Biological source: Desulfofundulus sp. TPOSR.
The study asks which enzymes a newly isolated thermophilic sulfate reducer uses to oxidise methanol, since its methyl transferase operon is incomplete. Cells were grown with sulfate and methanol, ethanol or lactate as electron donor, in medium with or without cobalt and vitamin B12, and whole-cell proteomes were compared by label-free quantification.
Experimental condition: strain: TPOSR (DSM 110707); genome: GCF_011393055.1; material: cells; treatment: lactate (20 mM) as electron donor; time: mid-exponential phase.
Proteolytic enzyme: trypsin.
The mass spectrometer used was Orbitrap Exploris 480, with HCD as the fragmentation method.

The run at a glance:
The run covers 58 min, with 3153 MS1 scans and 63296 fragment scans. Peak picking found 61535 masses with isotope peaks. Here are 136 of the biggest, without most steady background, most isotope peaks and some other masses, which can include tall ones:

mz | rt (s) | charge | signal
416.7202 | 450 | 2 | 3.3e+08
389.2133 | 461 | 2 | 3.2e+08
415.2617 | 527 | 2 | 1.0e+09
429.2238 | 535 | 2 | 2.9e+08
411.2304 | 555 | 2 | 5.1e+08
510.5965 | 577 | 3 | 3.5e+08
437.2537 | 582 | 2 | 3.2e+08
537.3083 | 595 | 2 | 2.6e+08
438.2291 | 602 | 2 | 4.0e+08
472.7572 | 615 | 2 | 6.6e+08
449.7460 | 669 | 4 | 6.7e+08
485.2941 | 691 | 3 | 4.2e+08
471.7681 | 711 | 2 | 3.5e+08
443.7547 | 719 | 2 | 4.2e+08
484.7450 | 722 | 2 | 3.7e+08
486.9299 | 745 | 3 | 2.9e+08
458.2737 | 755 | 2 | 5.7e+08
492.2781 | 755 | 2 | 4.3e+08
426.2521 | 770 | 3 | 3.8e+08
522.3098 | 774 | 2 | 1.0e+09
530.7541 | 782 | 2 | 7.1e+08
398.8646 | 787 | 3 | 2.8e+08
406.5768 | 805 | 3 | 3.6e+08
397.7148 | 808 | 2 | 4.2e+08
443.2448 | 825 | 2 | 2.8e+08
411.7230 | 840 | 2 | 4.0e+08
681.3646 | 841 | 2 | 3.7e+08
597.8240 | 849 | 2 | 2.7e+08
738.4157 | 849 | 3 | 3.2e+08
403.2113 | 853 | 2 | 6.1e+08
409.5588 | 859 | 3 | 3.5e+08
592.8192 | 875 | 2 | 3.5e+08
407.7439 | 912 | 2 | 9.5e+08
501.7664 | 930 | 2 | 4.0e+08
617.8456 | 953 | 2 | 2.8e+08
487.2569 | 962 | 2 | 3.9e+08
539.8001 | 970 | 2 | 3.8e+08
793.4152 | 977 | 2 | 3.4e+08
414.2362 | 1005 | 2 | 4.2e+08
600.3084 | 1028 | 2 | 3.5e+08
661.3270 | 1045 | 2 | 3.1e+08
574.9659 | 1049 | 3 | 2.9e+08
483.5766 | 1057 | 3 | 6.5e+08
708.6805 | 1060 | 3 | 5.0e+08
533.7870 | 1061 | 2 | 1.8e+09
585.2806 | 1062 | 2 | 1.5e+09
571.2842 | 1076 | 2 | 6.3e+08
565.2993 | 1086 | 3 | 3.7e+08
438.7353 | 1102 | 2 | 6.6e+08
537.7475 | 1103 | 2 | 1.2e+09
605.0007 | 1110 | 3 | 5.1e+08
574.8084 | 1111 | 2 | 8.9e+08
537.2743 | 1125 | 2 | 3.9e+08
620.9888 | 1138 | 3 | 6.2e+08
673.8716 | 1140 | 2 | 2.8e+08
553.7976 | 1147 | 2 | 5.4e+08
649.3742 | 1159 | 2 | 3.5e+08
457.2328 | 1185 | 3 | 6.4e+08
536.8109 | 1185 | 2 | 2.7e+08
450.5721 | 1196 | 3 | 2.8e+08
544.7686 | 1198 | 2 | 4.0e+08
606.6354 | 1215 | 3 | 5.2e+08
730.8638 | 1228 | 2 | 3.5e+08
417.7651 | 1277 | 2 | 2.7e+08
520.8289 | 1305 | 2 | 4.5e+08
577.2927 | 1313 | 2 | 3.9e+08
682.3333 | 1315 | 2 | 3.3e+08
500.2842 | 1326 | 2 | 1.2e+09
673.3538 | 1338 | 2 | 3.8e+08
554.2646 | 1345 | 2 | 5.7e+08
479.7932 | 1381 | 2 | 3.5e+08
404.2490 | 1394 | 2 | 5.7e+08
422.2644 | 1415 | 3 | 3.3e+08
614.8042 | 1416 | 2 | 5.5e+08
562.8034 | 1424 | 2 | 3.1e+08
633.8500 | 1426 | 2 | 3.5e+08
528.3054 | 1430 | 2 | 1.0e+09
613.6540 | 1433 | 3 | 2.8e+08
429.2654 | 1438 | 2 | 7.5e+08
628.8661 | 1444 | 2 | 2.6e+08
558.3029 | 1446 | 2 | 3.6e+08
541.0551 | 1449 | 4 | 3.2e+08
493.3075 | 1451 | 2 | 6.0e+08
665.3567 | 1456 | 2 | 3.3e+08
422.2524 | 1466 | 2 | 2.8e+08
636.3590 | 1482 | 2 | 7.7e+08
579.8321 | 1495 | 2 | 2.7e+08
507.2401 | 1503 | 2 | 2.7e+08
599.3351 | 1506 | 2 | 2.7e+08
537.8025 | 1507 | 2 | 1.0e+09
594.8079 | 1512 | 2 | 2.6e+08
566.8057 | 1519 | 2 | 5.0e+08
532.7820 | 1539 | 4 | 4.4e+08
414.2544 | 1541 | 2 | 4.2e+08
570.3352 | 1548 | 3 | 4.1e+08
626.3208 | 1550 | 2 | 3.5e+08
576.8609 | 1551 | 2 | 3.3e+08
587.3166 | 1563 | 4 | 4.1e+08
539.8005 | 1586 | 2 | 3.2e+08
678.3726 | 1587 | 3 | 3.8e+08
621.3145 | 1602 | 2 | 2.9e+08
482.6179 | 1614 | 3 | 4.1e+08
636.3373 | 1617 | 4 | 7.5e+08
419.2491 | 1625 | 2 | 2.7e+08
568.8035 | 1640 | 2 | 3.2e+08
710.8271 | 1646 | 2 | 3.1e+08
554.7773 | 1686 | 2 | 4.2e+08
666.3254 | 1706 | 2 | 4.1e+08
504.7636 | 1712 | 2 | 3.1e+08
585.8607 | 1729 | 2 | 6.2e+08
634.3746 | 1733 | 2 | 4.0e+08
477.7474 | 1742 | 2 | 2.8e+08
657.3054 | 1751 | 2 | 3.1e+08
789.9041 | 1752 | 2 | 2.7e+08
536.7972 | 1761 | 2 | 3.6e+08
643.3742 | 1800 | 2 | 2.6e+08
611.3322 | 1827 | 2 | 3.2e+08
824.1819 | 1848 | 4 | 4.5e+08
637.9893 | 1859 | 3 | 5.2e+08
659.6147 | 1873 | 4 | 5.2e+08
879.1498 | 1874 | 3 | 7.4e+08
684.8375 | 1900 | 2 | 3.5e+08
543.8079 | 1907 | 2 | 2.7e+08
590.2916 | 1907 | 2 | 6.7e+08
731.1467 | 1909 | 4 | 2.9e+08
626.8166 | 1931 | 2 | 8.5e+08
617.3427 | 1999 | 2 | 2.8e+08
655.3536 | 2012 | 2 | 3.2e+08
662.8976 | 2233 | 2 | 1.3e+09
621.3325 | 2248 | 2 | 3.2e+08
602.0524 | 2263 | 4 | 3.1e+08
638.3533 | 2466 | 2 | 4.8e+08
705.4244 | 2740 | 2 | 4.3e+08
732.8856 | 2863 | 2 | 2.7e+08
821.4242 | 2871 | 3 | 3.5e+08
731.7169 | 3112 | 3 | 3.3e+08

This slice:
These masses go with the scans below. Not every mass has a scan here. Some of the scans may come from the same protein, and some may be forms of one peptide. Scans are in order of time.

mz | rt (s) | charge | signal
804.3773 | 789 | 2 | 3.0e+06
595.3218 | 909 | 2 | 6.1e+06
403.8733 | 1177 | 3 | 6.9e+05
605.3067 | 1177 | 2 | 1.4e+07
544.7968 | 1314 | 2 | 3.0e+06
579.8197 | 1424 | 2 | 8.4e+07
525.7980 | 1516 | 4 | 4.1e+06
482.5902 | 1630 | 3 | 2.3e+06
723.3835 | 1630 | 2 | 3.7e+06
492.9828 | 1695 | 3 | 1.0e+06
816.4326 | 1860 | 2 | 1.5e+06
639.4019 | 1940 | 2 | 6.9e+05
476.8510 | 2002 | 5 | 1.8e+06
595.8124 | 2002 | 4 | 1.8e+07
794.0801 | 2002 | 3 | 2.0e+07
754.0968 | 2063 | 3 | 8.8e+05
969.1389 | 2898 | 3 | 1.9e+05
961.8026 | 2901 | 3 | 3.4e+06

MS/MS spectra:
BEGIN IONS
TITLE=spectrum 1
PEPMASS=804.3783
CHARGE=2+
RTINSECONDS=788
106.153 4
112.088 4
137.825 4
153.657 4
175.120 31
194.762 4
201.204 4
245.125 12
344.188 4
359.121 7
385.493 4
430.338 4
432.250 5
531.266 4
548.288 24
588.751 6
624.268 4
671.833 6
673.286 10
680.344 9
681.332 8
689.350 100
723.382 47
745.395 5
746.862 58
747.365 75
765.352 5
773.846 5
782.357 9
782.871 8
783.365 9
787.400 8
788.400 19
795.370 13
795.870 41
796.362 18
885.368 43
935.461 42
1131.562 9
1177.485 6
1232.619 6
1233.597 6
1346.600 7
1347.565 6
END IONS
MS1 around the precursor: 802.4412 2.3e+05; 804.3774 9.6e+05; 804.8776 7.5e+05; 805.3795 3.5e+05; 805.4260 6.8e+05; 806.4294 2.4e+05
What it could be:
  DDQTGRPDYQAVSR (prob. 99%)
Assignments: 175.12 -> y1+, 723.38 -> y6+, 935.46 -> y8+, 689.35 -> y12++, 746.86 -> y13++, 359.12 -> b3+, 673.29 -> b6+, 885.37 -> b8+, 588.75 -> b10++, 624.27 -> b11++, 1346.60 -> b12+, 245.13 -> y2-NH3+, 1131.56 -> y10-NH3+, 680.34 -> y12-H2O++, 795.37 -> parent-H2O++, 795.87 -> parent-NH3++, 112.09 -> immonium R-NH3, 747.37 -> y13++ isotope

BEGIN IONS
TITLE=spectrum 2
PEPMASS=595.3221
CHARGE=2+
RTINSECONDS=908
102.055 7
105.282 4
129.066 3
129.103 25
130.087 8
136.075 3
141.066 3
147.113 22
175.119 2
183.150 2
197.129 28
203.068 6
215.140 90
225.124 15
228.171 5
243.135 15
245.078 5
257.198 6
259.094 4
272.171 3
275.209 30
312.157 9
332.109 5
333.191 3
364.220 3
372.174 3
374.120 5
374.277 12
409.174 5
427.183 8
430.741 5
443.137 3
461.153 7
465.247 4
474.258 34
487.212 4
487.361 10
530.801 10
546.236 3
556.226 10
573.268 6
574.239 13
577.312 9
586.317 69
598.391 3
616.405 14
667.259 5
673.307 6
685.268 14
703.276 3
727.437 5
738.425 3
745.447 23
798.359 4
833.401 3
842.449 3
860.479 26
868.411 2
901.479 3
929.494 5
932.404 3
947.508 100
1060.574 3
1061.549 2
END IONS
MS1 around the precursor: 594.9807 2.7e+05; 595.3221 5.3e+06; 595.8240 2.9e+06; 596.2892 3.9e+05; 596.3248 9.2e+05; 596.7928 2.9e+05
What it could be:
  ELSDEELVKK (prob. 99%)
Assignments: 147.11 -> y1+, 275.21 -> y2+, 374.28 -> y3+, 487.36 -> y4+, 616.41 -> y5+, 745.45 -> y6+, 860.48 -> y7+, 430.74 -> y7++, 947.51 -> y8+, 474.26 -> y8++, 530.80 -> y9++, 243.14 -> b2+, 574.24 -> b5+, 703.28 -> b6+, 129.10 -> y1-H2O+, 130.09 -> y1-NH3+, 257.20 -> y2-H2O+, 598.39 -> y5-H2O+, 727.44 -> y6-H2O+, 364.22 -> y6-H2O++, 929.49 -> y8-H2O+, 465.25 -> y8-H2O++, 225.12 -> b2-H2O+, 312.16 -> b3-H2O+, 427.18 -> b4-H2O+, 556.23 -> b5-H2O+, 685.27 -> b6-H2O+, 798.36 -> b7-H2O+, 102.06 -> a1+, 215.14 -> a2+, 586.32 -> parent-H2O++, 203.07 -> internal SD, 228.17 -> internal VK, 245.08 -> internal DE, 259.09 -> internal EE, 332.11 -> internal SDE, 374.12 -> internal DEE, 461.15 -> internal SDEE

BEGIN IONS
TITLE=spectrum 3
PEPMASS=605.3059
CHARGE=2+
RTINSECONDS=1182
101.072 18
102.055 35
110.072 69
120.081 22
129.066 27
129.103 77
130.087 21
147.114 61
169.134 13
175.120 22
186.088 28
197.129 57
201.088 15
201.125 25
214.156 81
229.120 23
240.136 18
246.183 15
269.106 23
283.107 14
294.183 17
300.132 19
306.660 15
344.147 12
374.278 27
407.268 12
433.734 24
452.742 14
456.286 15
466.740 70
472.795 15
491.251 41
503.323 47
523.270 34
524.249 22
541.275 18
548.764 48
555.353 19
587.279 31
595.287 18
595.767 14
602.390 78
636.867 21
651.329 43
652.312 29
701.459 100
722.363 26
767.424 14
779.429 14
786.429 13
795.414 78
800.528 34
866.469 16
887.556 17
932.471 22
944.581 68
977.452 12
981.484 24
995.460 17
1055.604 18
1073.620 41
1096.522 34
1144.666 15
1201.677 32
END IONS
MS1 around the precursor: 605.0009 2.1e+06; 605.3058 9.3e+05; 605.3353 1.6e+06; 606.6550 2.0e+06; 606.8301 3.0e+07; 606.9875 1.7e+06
What it could be:
  LDDSKDELFK (prob. 99%)
Assignments: 147.11 -> y1+, 294.18 -> y2+, 407.27 -> y3+, 651.33 -> y5+, 779.43 -> y6+, 866.47 -> y7+, 433.73 -> y7++, 981.48 -> y8+, 491.25 -> y8++, 1096.52 -> y9+, 548.76 -> y9++, 229.12 -> b2+, 344.15 -> b3+, 129.10 -> y1-H2O+, 130.09 -> y1-NH3+, 201.13 -> a2+, 102.06 -> immonium E, 120.08 -> immonium F
Probable second peptide in the scan: QIANNAGAEGSVVVEKVK (3+, m/z 605.00): 246.18 -> y2+, 374.28 -> y3+, 503.32 -> y4+, 541.28 -> b5+, 602.39 -> y5+, 701.46 -> y6+, 800.53 -> y7+, 887.56 -> y8+, 944.58 -> y9+, 1073.62 -> y10+, 1144.67 -> y11+, 1201.68 -> y12+

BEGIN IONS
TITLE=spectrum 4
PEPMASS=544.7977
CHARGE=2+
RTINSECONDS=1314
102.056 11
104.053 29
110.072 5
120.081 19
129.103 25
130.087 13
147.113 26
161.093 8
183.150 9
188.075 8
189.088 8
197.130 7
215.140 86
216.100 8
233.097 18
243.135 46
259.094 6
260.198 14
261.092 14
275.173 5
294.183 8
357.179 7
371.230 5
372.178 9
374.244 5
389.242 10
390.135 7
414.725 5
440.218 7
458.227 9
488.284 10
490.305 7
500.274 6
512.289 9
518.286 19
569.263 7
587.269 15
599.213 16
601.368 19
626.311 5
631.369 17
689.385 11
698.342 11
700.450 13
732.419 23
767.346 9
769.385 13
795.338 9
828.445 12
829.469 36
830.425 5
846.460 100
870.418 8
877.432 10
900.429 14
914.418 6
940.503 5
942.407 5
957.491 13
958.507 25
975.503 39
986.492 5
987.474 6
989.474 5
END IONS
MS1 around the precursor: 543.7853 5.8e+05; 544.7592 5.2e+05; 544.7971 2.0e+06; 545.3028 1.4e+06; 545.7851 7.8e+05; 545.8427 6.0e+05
What it could be:
  LENTLEEIK (prob. 99%)
Assignments: 147.11 -> y1+, 260.20 -> y2+, 389.24 -> y3+, 518.29 -> y4+, 631.37 -> y5+, 732.42 -> y6+, 846.46 -> y7+, 975.50 -> y8+, 243.14 -> b2+, 357.18 -> b3+, 458.23 -> b4+, 129.10 -> y1-H2O+, 130.09 -> y1-NH3+, 371.23 -> y3-H2O+, 500.27 -> y4-H2O+, 828.45 -> y7-H2O+, 414.73 -> y7-H2O++, 957.49 -> y8-H2O+, 440.22 -> b4-H2O+, 215.14 -> a2+, 216.10 -> internal NT, 259.09 -> internal EE, 372.18 -> internal LEE, 102.06 -> immonium E

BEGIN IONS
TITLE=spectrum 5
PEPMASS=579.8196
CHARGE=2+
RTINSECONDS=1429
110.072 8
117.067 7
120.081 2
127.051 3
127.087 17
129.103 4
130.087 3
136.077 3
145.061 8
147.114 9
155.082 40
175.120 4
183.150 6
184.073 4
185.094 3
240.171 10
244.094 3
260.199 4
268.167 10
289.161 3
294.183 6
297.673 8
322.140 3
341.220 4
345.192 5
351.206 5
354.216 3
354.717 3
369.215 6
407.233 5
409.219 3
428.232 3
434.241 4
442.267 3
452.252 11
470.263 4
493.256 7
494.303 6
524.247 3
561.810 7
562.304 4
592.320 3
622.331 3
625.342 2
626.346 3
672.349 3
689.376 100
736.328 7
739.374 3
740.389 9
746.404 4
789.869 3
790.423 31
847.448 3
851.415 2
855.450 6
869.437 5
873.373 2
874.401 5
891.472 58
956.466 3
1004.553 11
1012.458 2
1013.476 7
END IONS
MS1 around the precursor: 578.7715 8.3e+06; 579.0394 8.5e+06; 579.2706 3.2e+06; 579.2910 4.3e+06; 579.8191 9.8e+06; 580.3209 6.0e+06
What it could be:
  GPITTPVGGGFR (prob. 99%)
Assignments: 175.12 -> y1+, 493.26 -> y5+, 592.32 -> y6+, 689.38 -> y7+, 345.19 -> y7++, 790.42 -> y8+, 891.47 -> y9+, 1004.55 -> y10+, 155.08 -> b2+, 268.17 -> b3+, 369.22 -> b4+, 470.26 -> b5+, 672.35 -> y7-NH3+, 351.21 -> b4-H2O+, 452.25 -> b5-H2O+, 127.09 -> a2+, 240.17 -> a3+, 341.22 -> a4+, 442.27 -> a5+, 120.08 -> immonium F

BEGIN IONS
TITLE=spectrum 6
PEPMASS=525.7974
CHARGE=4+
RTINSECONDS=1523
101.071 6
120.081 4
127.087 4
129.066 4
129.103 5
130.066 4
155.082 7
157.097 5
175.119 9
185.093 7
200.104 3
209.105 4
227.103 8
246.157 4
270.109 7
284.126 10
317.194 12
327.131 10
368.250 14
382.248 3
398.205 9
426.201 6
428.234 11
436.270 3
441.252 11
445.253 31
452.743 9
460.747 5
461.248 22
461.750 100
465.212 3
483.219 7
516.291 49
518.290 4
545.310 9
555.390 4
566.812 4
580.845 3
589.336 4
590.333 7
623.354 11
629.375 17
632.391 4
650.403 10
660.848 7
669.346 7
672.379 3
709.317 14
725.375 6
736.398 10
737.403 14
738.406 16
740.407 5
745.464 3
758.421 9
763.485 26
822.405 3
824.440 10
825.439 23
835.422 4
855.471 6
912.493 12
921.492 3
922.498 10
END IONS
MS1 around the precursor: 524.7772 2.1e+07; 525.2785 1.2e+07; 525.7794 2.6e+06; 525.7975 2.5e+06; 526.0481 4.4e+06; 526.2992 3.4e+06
What it could be:
  AHKVTLIPGDGVGPEIAQAAR (prob. 99%)
Assignments: 175.12 -> y1+, 246.16 -> y2+, 317.19 -> y3+, 445.25 -> y4+, 516.29 -> y5+, 629.38 -> y6+, 758.42 -> y7+, 855.47 -> y8+, 912.49 -> y9+, 669.35 -> y14++, 209.11 -> b2+, 436.27 -> b4+, 650.40 -> b6+, 763.49 -> b7+, 382.25 -> b7++, 545.31 -> b11++, 623.35 -> b13++, 736.40 -> b15++, 740.41 -> y7-H2O+, 824.44 -> y17-NH3++, 632.39 -> b6-H2O+, 127.09 -> internal PG-CO, 129.10 -> internal GV-CO, 155.08 -> internal PG, 157.10 -> internal GV, 200.10 -> internal AQ, 227.10 -> internal PE, 270.11 -> internal PGD, 284.13 -> internal GPE, 327.13 -> internal PGDG, 426.20 -> internal PGDGV, 483.22 -> internal PGDGVG, 101.07 -> immonium Q

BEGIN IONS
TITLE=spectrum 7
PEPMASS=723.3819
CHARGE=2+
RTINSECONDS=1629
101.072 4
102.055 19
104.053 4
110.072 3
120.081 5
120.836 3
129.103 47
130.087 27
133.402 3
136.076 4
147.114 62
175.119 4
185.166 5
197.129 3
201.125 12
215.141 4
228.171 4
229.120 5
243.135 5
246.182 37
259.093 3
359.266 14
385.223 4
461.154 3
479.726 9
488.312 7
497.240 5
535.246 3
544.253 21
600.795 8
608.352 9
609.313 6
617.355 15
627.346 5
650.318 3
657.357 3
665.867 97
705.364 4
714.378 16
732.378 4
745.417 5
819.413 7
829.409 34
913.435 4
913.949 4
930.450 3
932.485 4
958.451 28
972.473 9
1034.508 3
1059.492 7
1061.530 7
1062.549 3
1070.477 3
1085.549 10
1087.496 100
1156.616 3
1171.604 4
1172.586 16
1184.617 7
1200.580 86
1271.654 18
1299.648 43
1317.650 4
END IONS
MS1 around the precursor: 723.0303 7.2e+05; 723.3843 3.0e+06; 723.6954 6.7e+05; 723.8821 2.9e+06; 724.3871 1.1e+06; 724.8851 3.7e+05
What it could be:
  DLRELSDEELVK (prob. 99%)
Assignments: 147.11 -> y1+, 246.18 -> y2+, 359.27 -> y3+, 488.31 -> y4+, 617.36 -> y5+, 732.38 -> y6+, 819.41 -> y7+, 932.49 -> y8+, 1061.53 -> y9+, 609.31 -> y10++, 665.87 -> y11++, 229.12 -> b2+, 385.22 -> b3+, 627.35 -> b5+, 714.38 -> b6+, 829.41 -> b7+, 958.45 -> b8+, 479.73 -> b8++, 1087.50 -> b9+, 544.25 -> b9++, 1200.58 -> b10+, 600.80 -> b10++, 1299.65 -> b11+, 650.32 -> b11++, 129.10 -> y1-H2O+, 130.09 -> y1-NH3+, 228.17 -> y2-H2O+, 657.36 -> y11-NH3++, 497.24 -> b4-NH3+, 1070.48 -> b9-NH3+, 535.25 -> b9-H2O++, 201.13 -> a2+, 1172.59 -> a10+, 1271.65 -> a11+, 215.14 -> internal EL-CO, 243.14 -> internal EL, 259.09 -> internal EE, 461.15 -> internal SDEE, 102.06 -> immonium E

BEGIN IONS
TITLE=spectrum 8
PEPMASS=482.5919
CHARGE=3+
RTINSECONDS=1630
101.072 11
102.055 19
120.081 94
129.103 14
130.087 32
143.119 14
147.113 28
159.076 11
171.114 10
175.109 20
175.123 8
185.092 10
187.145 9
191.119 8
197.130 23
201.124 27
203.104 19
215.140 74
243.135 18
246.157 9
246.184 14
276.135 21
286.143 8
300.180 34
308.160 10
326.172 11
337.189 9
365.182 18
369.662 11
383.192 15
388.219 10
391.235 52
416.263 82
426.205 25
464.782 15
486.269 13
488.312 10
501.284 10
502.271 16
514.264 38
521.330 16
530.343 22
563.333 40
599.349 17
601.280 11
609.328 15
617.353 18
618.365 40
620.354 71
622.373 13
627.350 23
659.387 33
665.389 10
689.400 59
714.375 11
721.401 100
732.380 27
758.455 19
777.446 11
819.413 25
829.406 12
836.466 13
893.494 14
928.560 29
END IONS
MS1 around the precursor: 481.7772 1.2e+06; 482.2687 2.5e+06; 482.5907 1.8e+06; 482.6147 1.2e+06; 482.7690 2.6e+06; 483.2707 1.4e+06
Same neutral mass as scan 7, in a different charge state and at about the same time. The peaks in common include scan 7's b6+, b7+, y1+, y2+, y4+, y5+, y6+ and y7+.
What it could be:
  DLRELSDEELVK (prob. 99%)
Assignments: 147.11 -> y1+, 246.18 -> y2+, 488.31 -> y4+, 617.35 -> y5+, 732.38 -> y6+, 819.41 -> y7+, 609.33 -> y10++, 514.26 -> b4+, 627.35 -> b5+, 714.38 -> b6+, 829.41 -> b7+, 129.10 -> y1-H2O+, 130.09 -> y1-NH3+, 599.35 -> y5-H2O+, 201.12 -> a2+, 486.27 -> a4+, 102.06 -> immonium E
Probable second peptide in the scan: AGFAVQPFK (2+, m/z 482.77): 276.14 -> b3+, 391.24 -> y3+, 618.37 -> y5+, 689.40 -> y6+, 836.47 -> y7+, 893.49 -> y8+

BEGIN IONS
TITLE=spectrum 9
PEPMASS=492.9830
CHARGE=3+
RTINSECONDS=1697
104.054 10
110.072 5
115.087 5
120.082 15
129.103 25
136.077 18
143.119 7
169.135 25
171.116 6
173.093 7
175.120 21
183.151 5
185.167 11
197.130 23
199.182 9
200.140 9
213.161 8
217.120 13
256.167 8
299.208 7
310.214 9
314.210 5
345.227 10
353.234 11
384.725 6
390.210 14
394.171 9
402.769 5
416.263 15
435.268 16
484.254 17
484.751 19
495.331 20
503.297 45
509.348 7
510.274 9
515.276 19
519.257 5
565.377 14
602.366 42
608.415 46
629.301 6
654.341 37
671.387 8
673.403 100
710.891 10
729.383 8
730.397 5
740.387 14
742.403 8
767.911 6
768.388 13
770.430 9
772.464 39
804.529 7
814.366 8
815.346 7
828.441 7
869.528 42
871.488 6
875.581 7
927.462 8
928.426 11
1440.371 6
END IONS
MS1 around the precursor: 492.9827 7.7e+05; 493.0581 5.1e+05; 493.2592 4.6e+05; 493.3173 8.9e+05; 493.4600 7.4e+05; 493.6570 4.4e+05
What it could be:
  AKVPVLPVAVINTR (prob. 99%)
Assignments: 175.12 -> y1+, 390.21 -> y3+, 503.30 -> y4+, 602.37 -> y5+, 673.40 -> y6+, 772.46 -> y7+, 869.53 -> y8+, 435.27 -> y8++, 200.14 -> b2+, 299.21 -> b3+, 495.33 -> b5+, 608.42 -> b6+, 353.23 -> b7++, 804.53 -> b8+, 402.77 -> b8++, 875.58 -> b9+, 169.14 -> internal VP-CO, 185.17 -> internal VL-CO, 197.13 -> internal VP, 213.16 -> internal VL, 310.21 -> internal PVL

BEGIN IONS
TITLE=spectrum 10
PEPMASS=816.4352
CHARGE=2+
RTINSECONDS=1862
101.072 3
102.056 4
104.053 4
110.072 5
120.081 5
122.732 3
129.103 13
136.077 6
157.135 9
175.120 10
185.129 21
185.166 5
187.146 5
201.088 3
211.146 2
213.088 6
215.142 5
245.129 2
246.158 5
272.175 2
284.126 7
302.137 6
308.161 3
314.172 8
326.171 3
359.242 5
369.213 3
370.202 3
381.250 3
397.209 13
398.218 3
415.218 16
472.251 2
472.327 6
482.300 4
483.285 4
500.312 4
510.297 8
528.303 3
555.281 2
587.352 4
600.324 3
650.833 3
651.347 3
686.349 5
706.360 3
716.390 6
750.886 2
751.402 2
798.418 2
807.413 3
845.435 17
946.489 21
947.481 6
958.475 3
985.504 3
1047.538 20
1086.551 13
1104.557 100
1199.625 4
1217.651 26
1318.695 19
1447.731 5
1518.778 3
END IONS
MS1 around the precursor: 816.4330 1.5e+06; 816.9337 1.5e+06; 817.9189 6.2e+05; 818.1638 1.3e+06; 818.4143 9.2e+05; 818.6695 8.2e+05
What it could be:
  LAETLGTTEEDILAR (prob. 99%)
Assignments: 175.12 -> y1+, 246.16 -> y2+, 359.24 -> y3+, 472.33 -> y4+, 587.35 -> y5+, 716.39 -> y6+, 845.44 -> y7+, 946.49 -> y8+, 1047.54 -> y9+, 1104.56 -> y10+, 1217.65 -> y11+, 1318.70 -> y12+, 1447.73 -> y13+, 1518.78 -> y14+, 185.13 -> b2+, 314.17 -> b3+, 415.22 -> b4+, 528.30 -> b5+, 1086.55 -> y10-H2O+, 1199.63 -> y11-H2O+, 600.32 -> y11-H2O++, 750.89 -> y14-H2O++, 397.21 -> b4-H2O+, 510.30 -> b5-H2O+, 157.14 -> a2+, 500.31 -> a5+, 187.15 -> internal TL-CO, 201.09 -> internal AE, 215.14 -> internal TL, 284.13 -> internal AET-H2O, 302.14 -> internal AET, 102.06 -> immonium E

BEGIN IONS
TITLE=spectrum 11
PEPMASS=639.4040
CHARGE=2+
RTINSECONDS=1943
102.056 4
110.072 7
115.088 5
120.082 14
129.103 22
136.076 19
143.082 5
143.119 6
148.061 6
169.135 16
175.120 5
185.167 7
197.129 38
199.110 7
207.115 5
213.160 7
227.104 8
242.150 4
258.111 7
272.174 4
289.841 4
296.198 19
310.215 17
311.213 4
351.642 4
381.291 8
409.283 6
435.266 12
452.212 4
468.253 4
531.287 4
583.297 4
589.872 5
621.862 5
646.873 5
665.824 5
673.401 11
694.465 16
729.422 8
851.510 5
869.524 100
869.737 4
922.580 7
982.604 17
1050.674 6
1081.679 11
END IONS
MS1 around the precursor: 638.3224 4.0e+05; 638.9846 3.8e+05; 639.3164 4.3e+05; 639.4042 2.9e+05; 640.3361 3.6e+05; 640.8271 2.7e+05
Against scan 9, this peptide measures about 199.13 Da lighter. Shared peaks include scan 9's y1+, y6+, y8+ and y8++. Shifted by that mass: that scan's b5+ to 296.20 (b3+ here), b6+ to 409.28 (b4+ here).
What it could be:
  VPVLPVAVINTR (prob. 90%)
  VPVLPVAVLNTR (prob. 5%)
These differ only by I and L, which have the same mass.
Assignments under the best match: 175.12 -> y1+, 673.40 -> y6+, 869.52 -> y8+, 435.27 -> y8++, 982.60 -> y9+, 1081.68 -> y10+, 589.87 -> y11++, 197.13 -> b2+, 296.20 -> b3+, 409.28 -> b4+, 851.51 -> y8-H2O+, 169.14 -> a2+, 381.29 -> a4+, 185.17 -> internal VL-CO, 213.16 -> internal VL, 310.22 -> internal PVL

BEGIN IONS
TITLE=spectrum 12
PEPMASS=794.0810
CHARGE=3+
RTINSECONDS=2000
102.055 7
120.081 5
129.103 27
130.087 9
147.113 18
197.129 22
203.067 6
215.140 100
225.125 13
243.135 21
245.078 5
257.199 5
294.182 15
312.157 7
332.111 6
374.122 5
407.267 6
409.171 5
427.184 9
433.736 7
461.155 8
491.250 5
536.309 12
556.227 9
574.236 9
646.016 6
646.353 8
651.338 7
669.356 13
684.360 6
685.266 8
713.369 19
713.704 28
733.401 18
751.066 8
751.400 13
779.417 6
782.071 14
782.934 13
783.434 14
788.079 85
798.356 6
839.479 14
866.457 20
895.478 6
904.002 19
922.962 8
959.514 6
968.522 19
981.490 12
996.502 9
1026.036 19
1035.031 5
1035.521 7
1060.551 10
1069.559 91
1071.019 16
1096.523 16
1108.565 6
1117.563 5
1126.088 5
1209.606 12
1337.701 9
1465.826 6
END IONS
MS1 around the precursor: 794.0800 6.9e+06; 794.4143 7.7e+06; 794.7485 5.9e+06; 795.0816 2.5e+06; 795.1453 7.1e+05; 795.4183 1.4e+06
Against scan 3, the neutral mass is about 1170.62 Da heavier. Recurring here: scan 3's y2+, y3+, y5+, y7+, y7++, y8+, y8++ and y9+.
What it could be:
  ELSDEELVKKLDDSKDELFK (prob. 99%)
Assignments: 147.11 -> y1+, 294.18 -> y2+, 407.27 -> y3+, 536.31 -> y4+, 651.34 -> y5+, 866.46 -> y7+, 433.74 -> y7++, 981.49 -> y8+, 491.25 -> y8++, 1096.52 -> y9+, 1209.61 -> y10+, 1337.70 -> y11+, 669.36 -> y11++, 733.40 -> y12++, 782.93 -> y13++, 839.48 -> y14++, 904.00 -> y15++, 968.52 -> y16++, 1026.04 -> y17++, 684.36 -> y17+++, 1069.56 -> y18++, 713.37 -> y18+++, 1126.09 -> y19++, 751.07 -> y19+++, 243.14 -> b2+, 574.24 -> b5+, 922.96 -> b16++, 1117.56 -> b19++, 129.10 -> y1-H2O+, 130.09 -> y1-NH3+, 895.48 -> y15-NH3++, 959.51 -> y16-H2O++, 1060.55 -> y18-H2O++, 225.13 -> b2-H2O+, 312.16 -> b3-H2O+, 427.18 -> b4-H2O+, 556.23 -> b5-H2O+, 685.27 -> b6-H2O+, 798.36 -> b7-H2O+, 1035.03 -> b18-H2O++, 1035.52 -> b18-NH3++, 1108.57 -> b19-H2O++, 102.06 -> a1+, 215.14 -> a2+, 788.08 -> parent-H2O+++, 203.07 -> internal SD, 245.08 -> internal DE, 257.20 -> internal KK, 332.11 -> internal SDE, 374.12 -> internal DEE, 461.16 -> internal SDEE, 120.08 -> immonium F, 713.70 -> y18+++ isotope, 751.40 -> y19+++ isotope, 783.43 -> y13++ isotope

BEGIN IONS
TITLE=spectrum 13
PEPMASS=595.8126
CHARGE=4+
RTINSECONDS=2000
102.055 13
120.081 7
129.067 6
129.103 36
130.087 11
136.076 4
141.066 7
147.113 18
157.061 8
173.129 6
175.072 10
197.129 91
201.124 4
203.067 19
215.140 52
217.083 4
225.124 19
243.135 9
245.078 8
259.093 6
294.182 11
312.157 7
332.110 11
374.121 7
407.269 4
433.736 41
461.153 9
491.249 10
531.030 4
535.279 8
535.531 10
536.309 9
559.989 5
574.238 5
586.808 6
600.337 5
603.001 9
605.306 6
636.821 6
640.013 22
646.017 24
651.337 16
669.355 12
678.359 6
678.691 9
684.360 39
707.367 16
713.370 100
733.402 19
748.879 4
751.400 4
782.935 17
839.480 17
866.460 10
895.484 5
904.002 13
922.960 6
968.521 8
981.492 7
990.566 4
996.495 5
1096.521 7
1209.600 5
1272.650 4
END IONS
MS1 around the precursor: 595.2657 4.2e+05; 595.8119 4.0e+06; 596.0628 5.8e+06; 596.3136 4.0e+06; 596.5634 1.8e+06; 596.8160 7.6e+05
The same neutral mass as scan 12, at another charge and at about the same time. Shared peaks include scan 12's y11++, y12++, y13++, y14++, y15++, y16++, y17+++ and y18+++.
What it could be:
  ELSDEELVKKLDDSKDELFK (prob. 99%)
Assignments: 147.11 -> y1+, 294.18 -> y2+, 407.27 -> y3+, 536.31 -> y4+, 651.34 -> y5+, 866.46 -> y7+, 433.74 -> y7++, 981.49 -> y8+, 491.25 -> y8++, 1096.52 -> y9+, 1209.60 -> y10+, 605.31 -> y10++, 669.36 -> y11++, 733.40 -> y12++, 782.94 -> y13++, 839.48 -> y14++, 559.99 -> y14+++, 904.00 -> y15++, 603.00 -> y15+++, 968.52 -> y16++, 646.02 -> y16+++, 684.36 -> y17+++, 713.37 -> y18+++, 535.28 -> y18++++, 243.14 -> b2+, 574.24 -> b5+, 922.96 -> b16++, 129.10 -> y1-H2O+, 130.09 -> y1-NH3+, 895.48 -> y15-NH3++, 225.12 -> b2-H2O+, 312.16 -> b3-H2O+, 748.88 -> b13-H2O++, 102.06 -> a1+, 215.14 -> a2+, 173.13 -> internal LS-CO, 175.07 -> internal SD-CO, 201.12 -> internal LS, 203.07 -> internal SD, 217.08 -> internal DE-CO, 245.08 -> internal DE, 259.09 -> internal EE, 332.11 -> internal SDE, 374.12 -> internal DEE, 461.15 -> internal SDEE, 120.08 -> immonium F, 535.53 -> y18++++ isotope

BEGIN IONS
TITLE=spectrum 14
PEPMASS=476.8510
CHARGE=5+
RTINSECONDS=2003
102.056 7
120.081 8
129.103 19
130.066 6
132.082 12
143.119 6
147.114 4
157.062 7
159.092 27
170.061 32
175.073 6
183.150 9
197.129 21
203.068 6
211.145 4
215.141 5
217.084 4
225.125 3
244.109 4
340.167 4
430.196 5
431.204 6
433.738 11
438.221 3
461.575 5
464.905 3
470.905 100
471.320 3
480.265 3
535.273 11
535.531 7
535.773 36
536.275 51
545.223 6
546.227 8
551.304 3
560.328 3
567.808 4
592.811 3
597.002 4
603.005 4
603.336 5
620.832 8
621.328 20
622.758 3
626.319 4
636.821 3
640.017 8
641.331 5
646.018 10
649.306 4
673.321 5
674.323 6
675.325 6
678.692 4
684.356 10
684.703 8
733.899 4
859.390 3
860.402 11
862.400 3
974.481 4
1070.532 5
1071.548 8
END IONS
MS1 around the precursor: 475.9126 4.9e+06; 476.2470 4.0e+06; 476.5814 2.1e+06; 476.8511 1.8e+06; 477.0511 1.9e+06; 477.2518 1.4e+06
Same neutral mass as scan 12, at another charge and at about the same time. Shared peaks include that scan's y1+, y7++ and y17+++.
What it could be:
  ELSDEELVKKLDDSKDELFK (prob. 90%)
Assignments: 147.11 -> y1+, 433.74 -> y7++, 603.01 -> y15+++, 646.02 -> y16+++, 684.36 -> y17+++, 129.10 -> y1-H2O+, 225.13 -> b2-H2O+, 102.06 -> a1+, 215.14 -> a2+, 120.08 -> immonium F, 603.34 -> y15+++ isotope

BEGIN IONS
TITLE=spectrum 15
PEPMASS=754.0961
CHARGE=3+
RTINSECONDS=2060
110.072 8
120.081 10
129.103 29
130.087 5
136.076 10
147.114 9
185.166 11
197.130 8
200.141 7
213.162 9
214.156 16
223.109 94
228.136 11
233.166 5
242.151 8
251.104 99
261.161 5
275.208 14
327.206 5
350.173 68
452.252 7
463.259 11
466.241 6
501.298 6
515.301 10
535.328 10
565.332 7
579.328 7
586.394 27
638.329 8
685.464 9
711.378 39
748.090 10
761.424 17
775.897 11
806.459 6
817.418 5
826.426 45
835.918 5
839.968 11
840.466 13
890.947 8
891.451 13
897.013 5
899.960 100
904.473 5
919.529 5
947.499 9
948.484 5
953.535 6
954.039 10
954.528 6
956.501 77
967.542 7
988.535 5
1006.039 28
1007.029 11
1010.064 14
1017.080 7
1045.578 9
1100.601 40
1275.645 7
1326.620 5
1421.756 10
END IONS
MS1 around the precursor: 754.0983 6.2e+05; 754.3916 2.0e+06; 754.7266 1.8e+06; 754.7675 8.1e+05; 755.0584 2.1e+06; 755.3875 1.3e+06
What it could be:
  QLLNIIQSHLPIEPEPYKK (prob. 90%)
Assignments: 147.11 -> y1+, 275.21 -> y2+, 535.33 -> y4+, 761.42 -> y6+, 1100.60 -> y9+, 839.97 -> y14++, 953.54 -> y16++, 1010.06 -> y17++, 242.15 -> b2+, 129.10 -> y1-H2O+, 130.09 -> y1-NH3+, 452.25 -> b4-NH3+, 565.33 -> b5-NH3+, 515.30 -> b9-H2O++, 214.16 -> a2+, 748.09 -> parent-H2O+++, 110.07 -> immonium H, 136.08 -> immonium Y, 840.47 -> y14++ isotope, 954.04 -> y16++ isotope

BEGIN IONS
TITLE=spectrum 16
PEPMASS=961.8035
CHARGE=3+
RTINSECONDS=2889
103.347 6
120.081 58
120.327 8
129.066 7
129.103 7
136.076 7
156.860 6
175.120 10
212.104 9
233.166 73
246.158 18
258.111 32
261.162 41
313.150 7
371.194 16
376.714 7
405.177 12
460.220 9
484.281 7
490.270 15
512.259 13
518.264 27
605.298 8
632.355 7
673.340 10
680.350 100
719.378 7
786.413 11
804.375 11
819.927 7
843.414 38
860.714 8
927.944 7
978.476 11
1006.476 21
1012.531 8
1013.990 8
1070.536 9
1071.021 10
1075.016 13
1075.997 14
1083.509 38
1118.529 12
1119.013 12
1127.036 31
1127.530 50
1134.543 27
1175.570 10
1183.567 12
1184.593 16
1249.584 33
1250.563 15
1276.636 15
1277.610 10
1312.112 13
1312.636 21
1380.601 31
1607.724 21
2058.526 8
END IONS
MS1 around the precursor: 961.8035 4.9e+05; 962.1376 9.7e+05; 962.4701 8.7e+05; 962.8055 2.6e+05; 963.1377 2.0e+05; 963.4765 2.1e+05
What it could be:
  FLAGEISPNTFVNIMDQYYPAHEAR (prob. 99%)
Assignments: 175.12 -> y1+, 246.16 -> y2+, 512.26 -> y4+, 680.35 -> y6+, 843.41 -> y7+, 1006.48 -> y8+, 1134.54 -> y9+, 1249.58 -> y10+, 1380.60 -> y11+, 1607.72 -> y13+, 804.38 -> y13++, 1083.51 -> y18++, 1127.04 -> y19++, 1183.57 -> y20++, 1312.11 -> y23++, 261.16 -> b2+, 518.26 -> b5+, 1276.64 -> b12+, 1118.53 -> y19-NH3++, 233.17 -> a2+, 490.27 -> a5+, 129.07 -> internal AG, 212.10 -> internal PN, 258.11 -> internal AGE, 313.15 -> internal PNT, 371.19 -> internal LAGE, 460.22 -> internal PNTF, 120.08 -> immonium F, 136.08 -> immonium Y, 1127.53 -> y19++ isotope

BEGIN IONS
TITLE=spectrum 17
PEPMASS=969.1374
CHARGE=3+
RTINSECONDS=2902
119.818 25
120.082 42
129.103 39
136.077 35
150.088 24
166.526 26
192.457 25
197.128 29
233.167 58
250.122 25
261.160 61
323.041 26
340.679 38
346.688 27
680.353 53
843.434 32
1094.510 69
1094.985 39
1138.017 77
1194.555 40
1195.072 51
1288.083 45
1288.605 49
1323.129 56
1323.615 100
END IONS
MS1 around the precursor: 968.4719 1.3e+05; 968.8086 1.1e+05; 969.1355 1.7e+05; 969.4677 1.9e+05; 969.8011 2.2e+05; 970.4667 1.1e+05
What it could be:
  FLAGEISPNTFVNIMDQYYPAHEAR and a sodium ion in place of a proton (+21.982 Da), position not fixed by the fragments (prob. 40%)
Assignments: 680.35 -> y6+, 340.68 -> y6++, 1094.51 -> y18++, 1138.02 -> y19++, 1194.56 -> y20++, 1323.13 -> y23++, 261.16 -> b2+, 233.17 -> a2+, 120.08 -> immonium F, 136.08 -> immonium Y

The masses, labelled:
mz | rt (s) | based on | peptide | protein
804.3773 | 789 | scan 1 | DDQTGRPDYQAVSR | 1-acyl-sn-glycerol-3-phosphate acyltransferase (A0A1M6HHK8)
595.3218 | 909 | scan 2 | ELSDEELVKK | rpmC
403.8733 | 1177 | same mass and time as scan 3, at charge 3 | LDDSKDELFK | rpmC
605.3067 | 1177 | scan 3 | LDDSKDELFK | rpmC
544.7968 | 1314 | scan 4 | LENTLEEIK | siroheme decarboxylase (A0A1M6L7D8)
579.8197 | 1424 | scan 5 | GPITTPVGGGFR | a variant or close relative of Isocitrate dehydrogenase (NAD+) (A0A1M6ISS6)
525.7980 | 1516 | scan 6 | AHKVTLIPGDGVGPEIAQAAR | Isocitrate dehydrogenase (NAD+) (A0A1M6ISS6)
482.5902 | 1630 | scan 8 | DLRELSDEELVK | rpmC
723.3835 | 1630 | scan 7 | DLRELSDEELVK | rpmC
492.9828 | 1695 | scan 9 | AKVPVLPVAVINTR | 1-acyl-sn-glycerol-3-phosphate acyltransferase (A0A1M6HHK8)
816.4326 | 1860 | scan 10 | LAETLGTTEEDILAR | siroheme decarboxylase (A0A1M6L7D8)
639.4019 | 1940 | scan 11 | VPVLPVAVINTR | 1-acyl-sn-glycerol-3-phosphate acyltransferase (A0A1M6HHK8)
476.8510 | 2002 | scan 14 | ELSDEELVKKLDDSKDELFK | rpmC
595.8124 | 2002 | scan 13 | ELSDEELVKKLDDSKDELFK | rpmC
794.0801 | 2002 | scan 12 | ELSDEELVKKLDDSKDELFK | rpmC
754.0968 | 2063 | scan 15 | QLLNIIQSHLPIEPEPYKK | siroheme decarboxylase (A0A1M6L7D8)
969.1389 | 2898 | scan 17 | FLAGEISPNTFVNIMDQYYPAHEAR, carrying a sodium ion in place of a proton (+21.982 Da) at an undetermined site (only a guess) | Putative pyruvate formate lyase activating enzyme (A0A1M6IJB3), if the peptide is right
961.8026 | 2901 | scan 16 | FLAGEISPNTFVNIMDQYYPAHEAR | Putative pyruvate formate lyase activating enzyme (A0A1M6IJB3)

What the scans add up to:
- Scans 1, 9 and 11: 3 peptides of 1-acyl-sn-glycerol-3-phosphate acyltransferase (SAMN02745219_02020, A0A1M6HHK8, Desulfofundulus thermosubterraneus). These scans cover residues 134-147 and 166-179 of its 196 residues.
- Scans 2, 3, 7, 8, 12, 13 and 14: 4 peptides of Large ribosomal subunit protein uL29 (rpmC, A0A1M6G8I7, Desulfofundulus thermosubterraneus). These scans cover residues 5-27 of its 67 residues.
- Scans 4, 10 and 15: 3 peptides of siroheme decarboxylase (SAMN02745219_03072, A0A1M6L7D8, Desulfofundulus thermosubterraneus). These scans cover residues 9-42 and 117-125 of its 156 residues.
- Scans 5 and 6: 2 peptides of Isocitrate dehydrogenase (NAD+) (SAMN02745219_02406, A0A1M6ISS6, Desulfofundulus thermosubterraneus) or of its close relatives.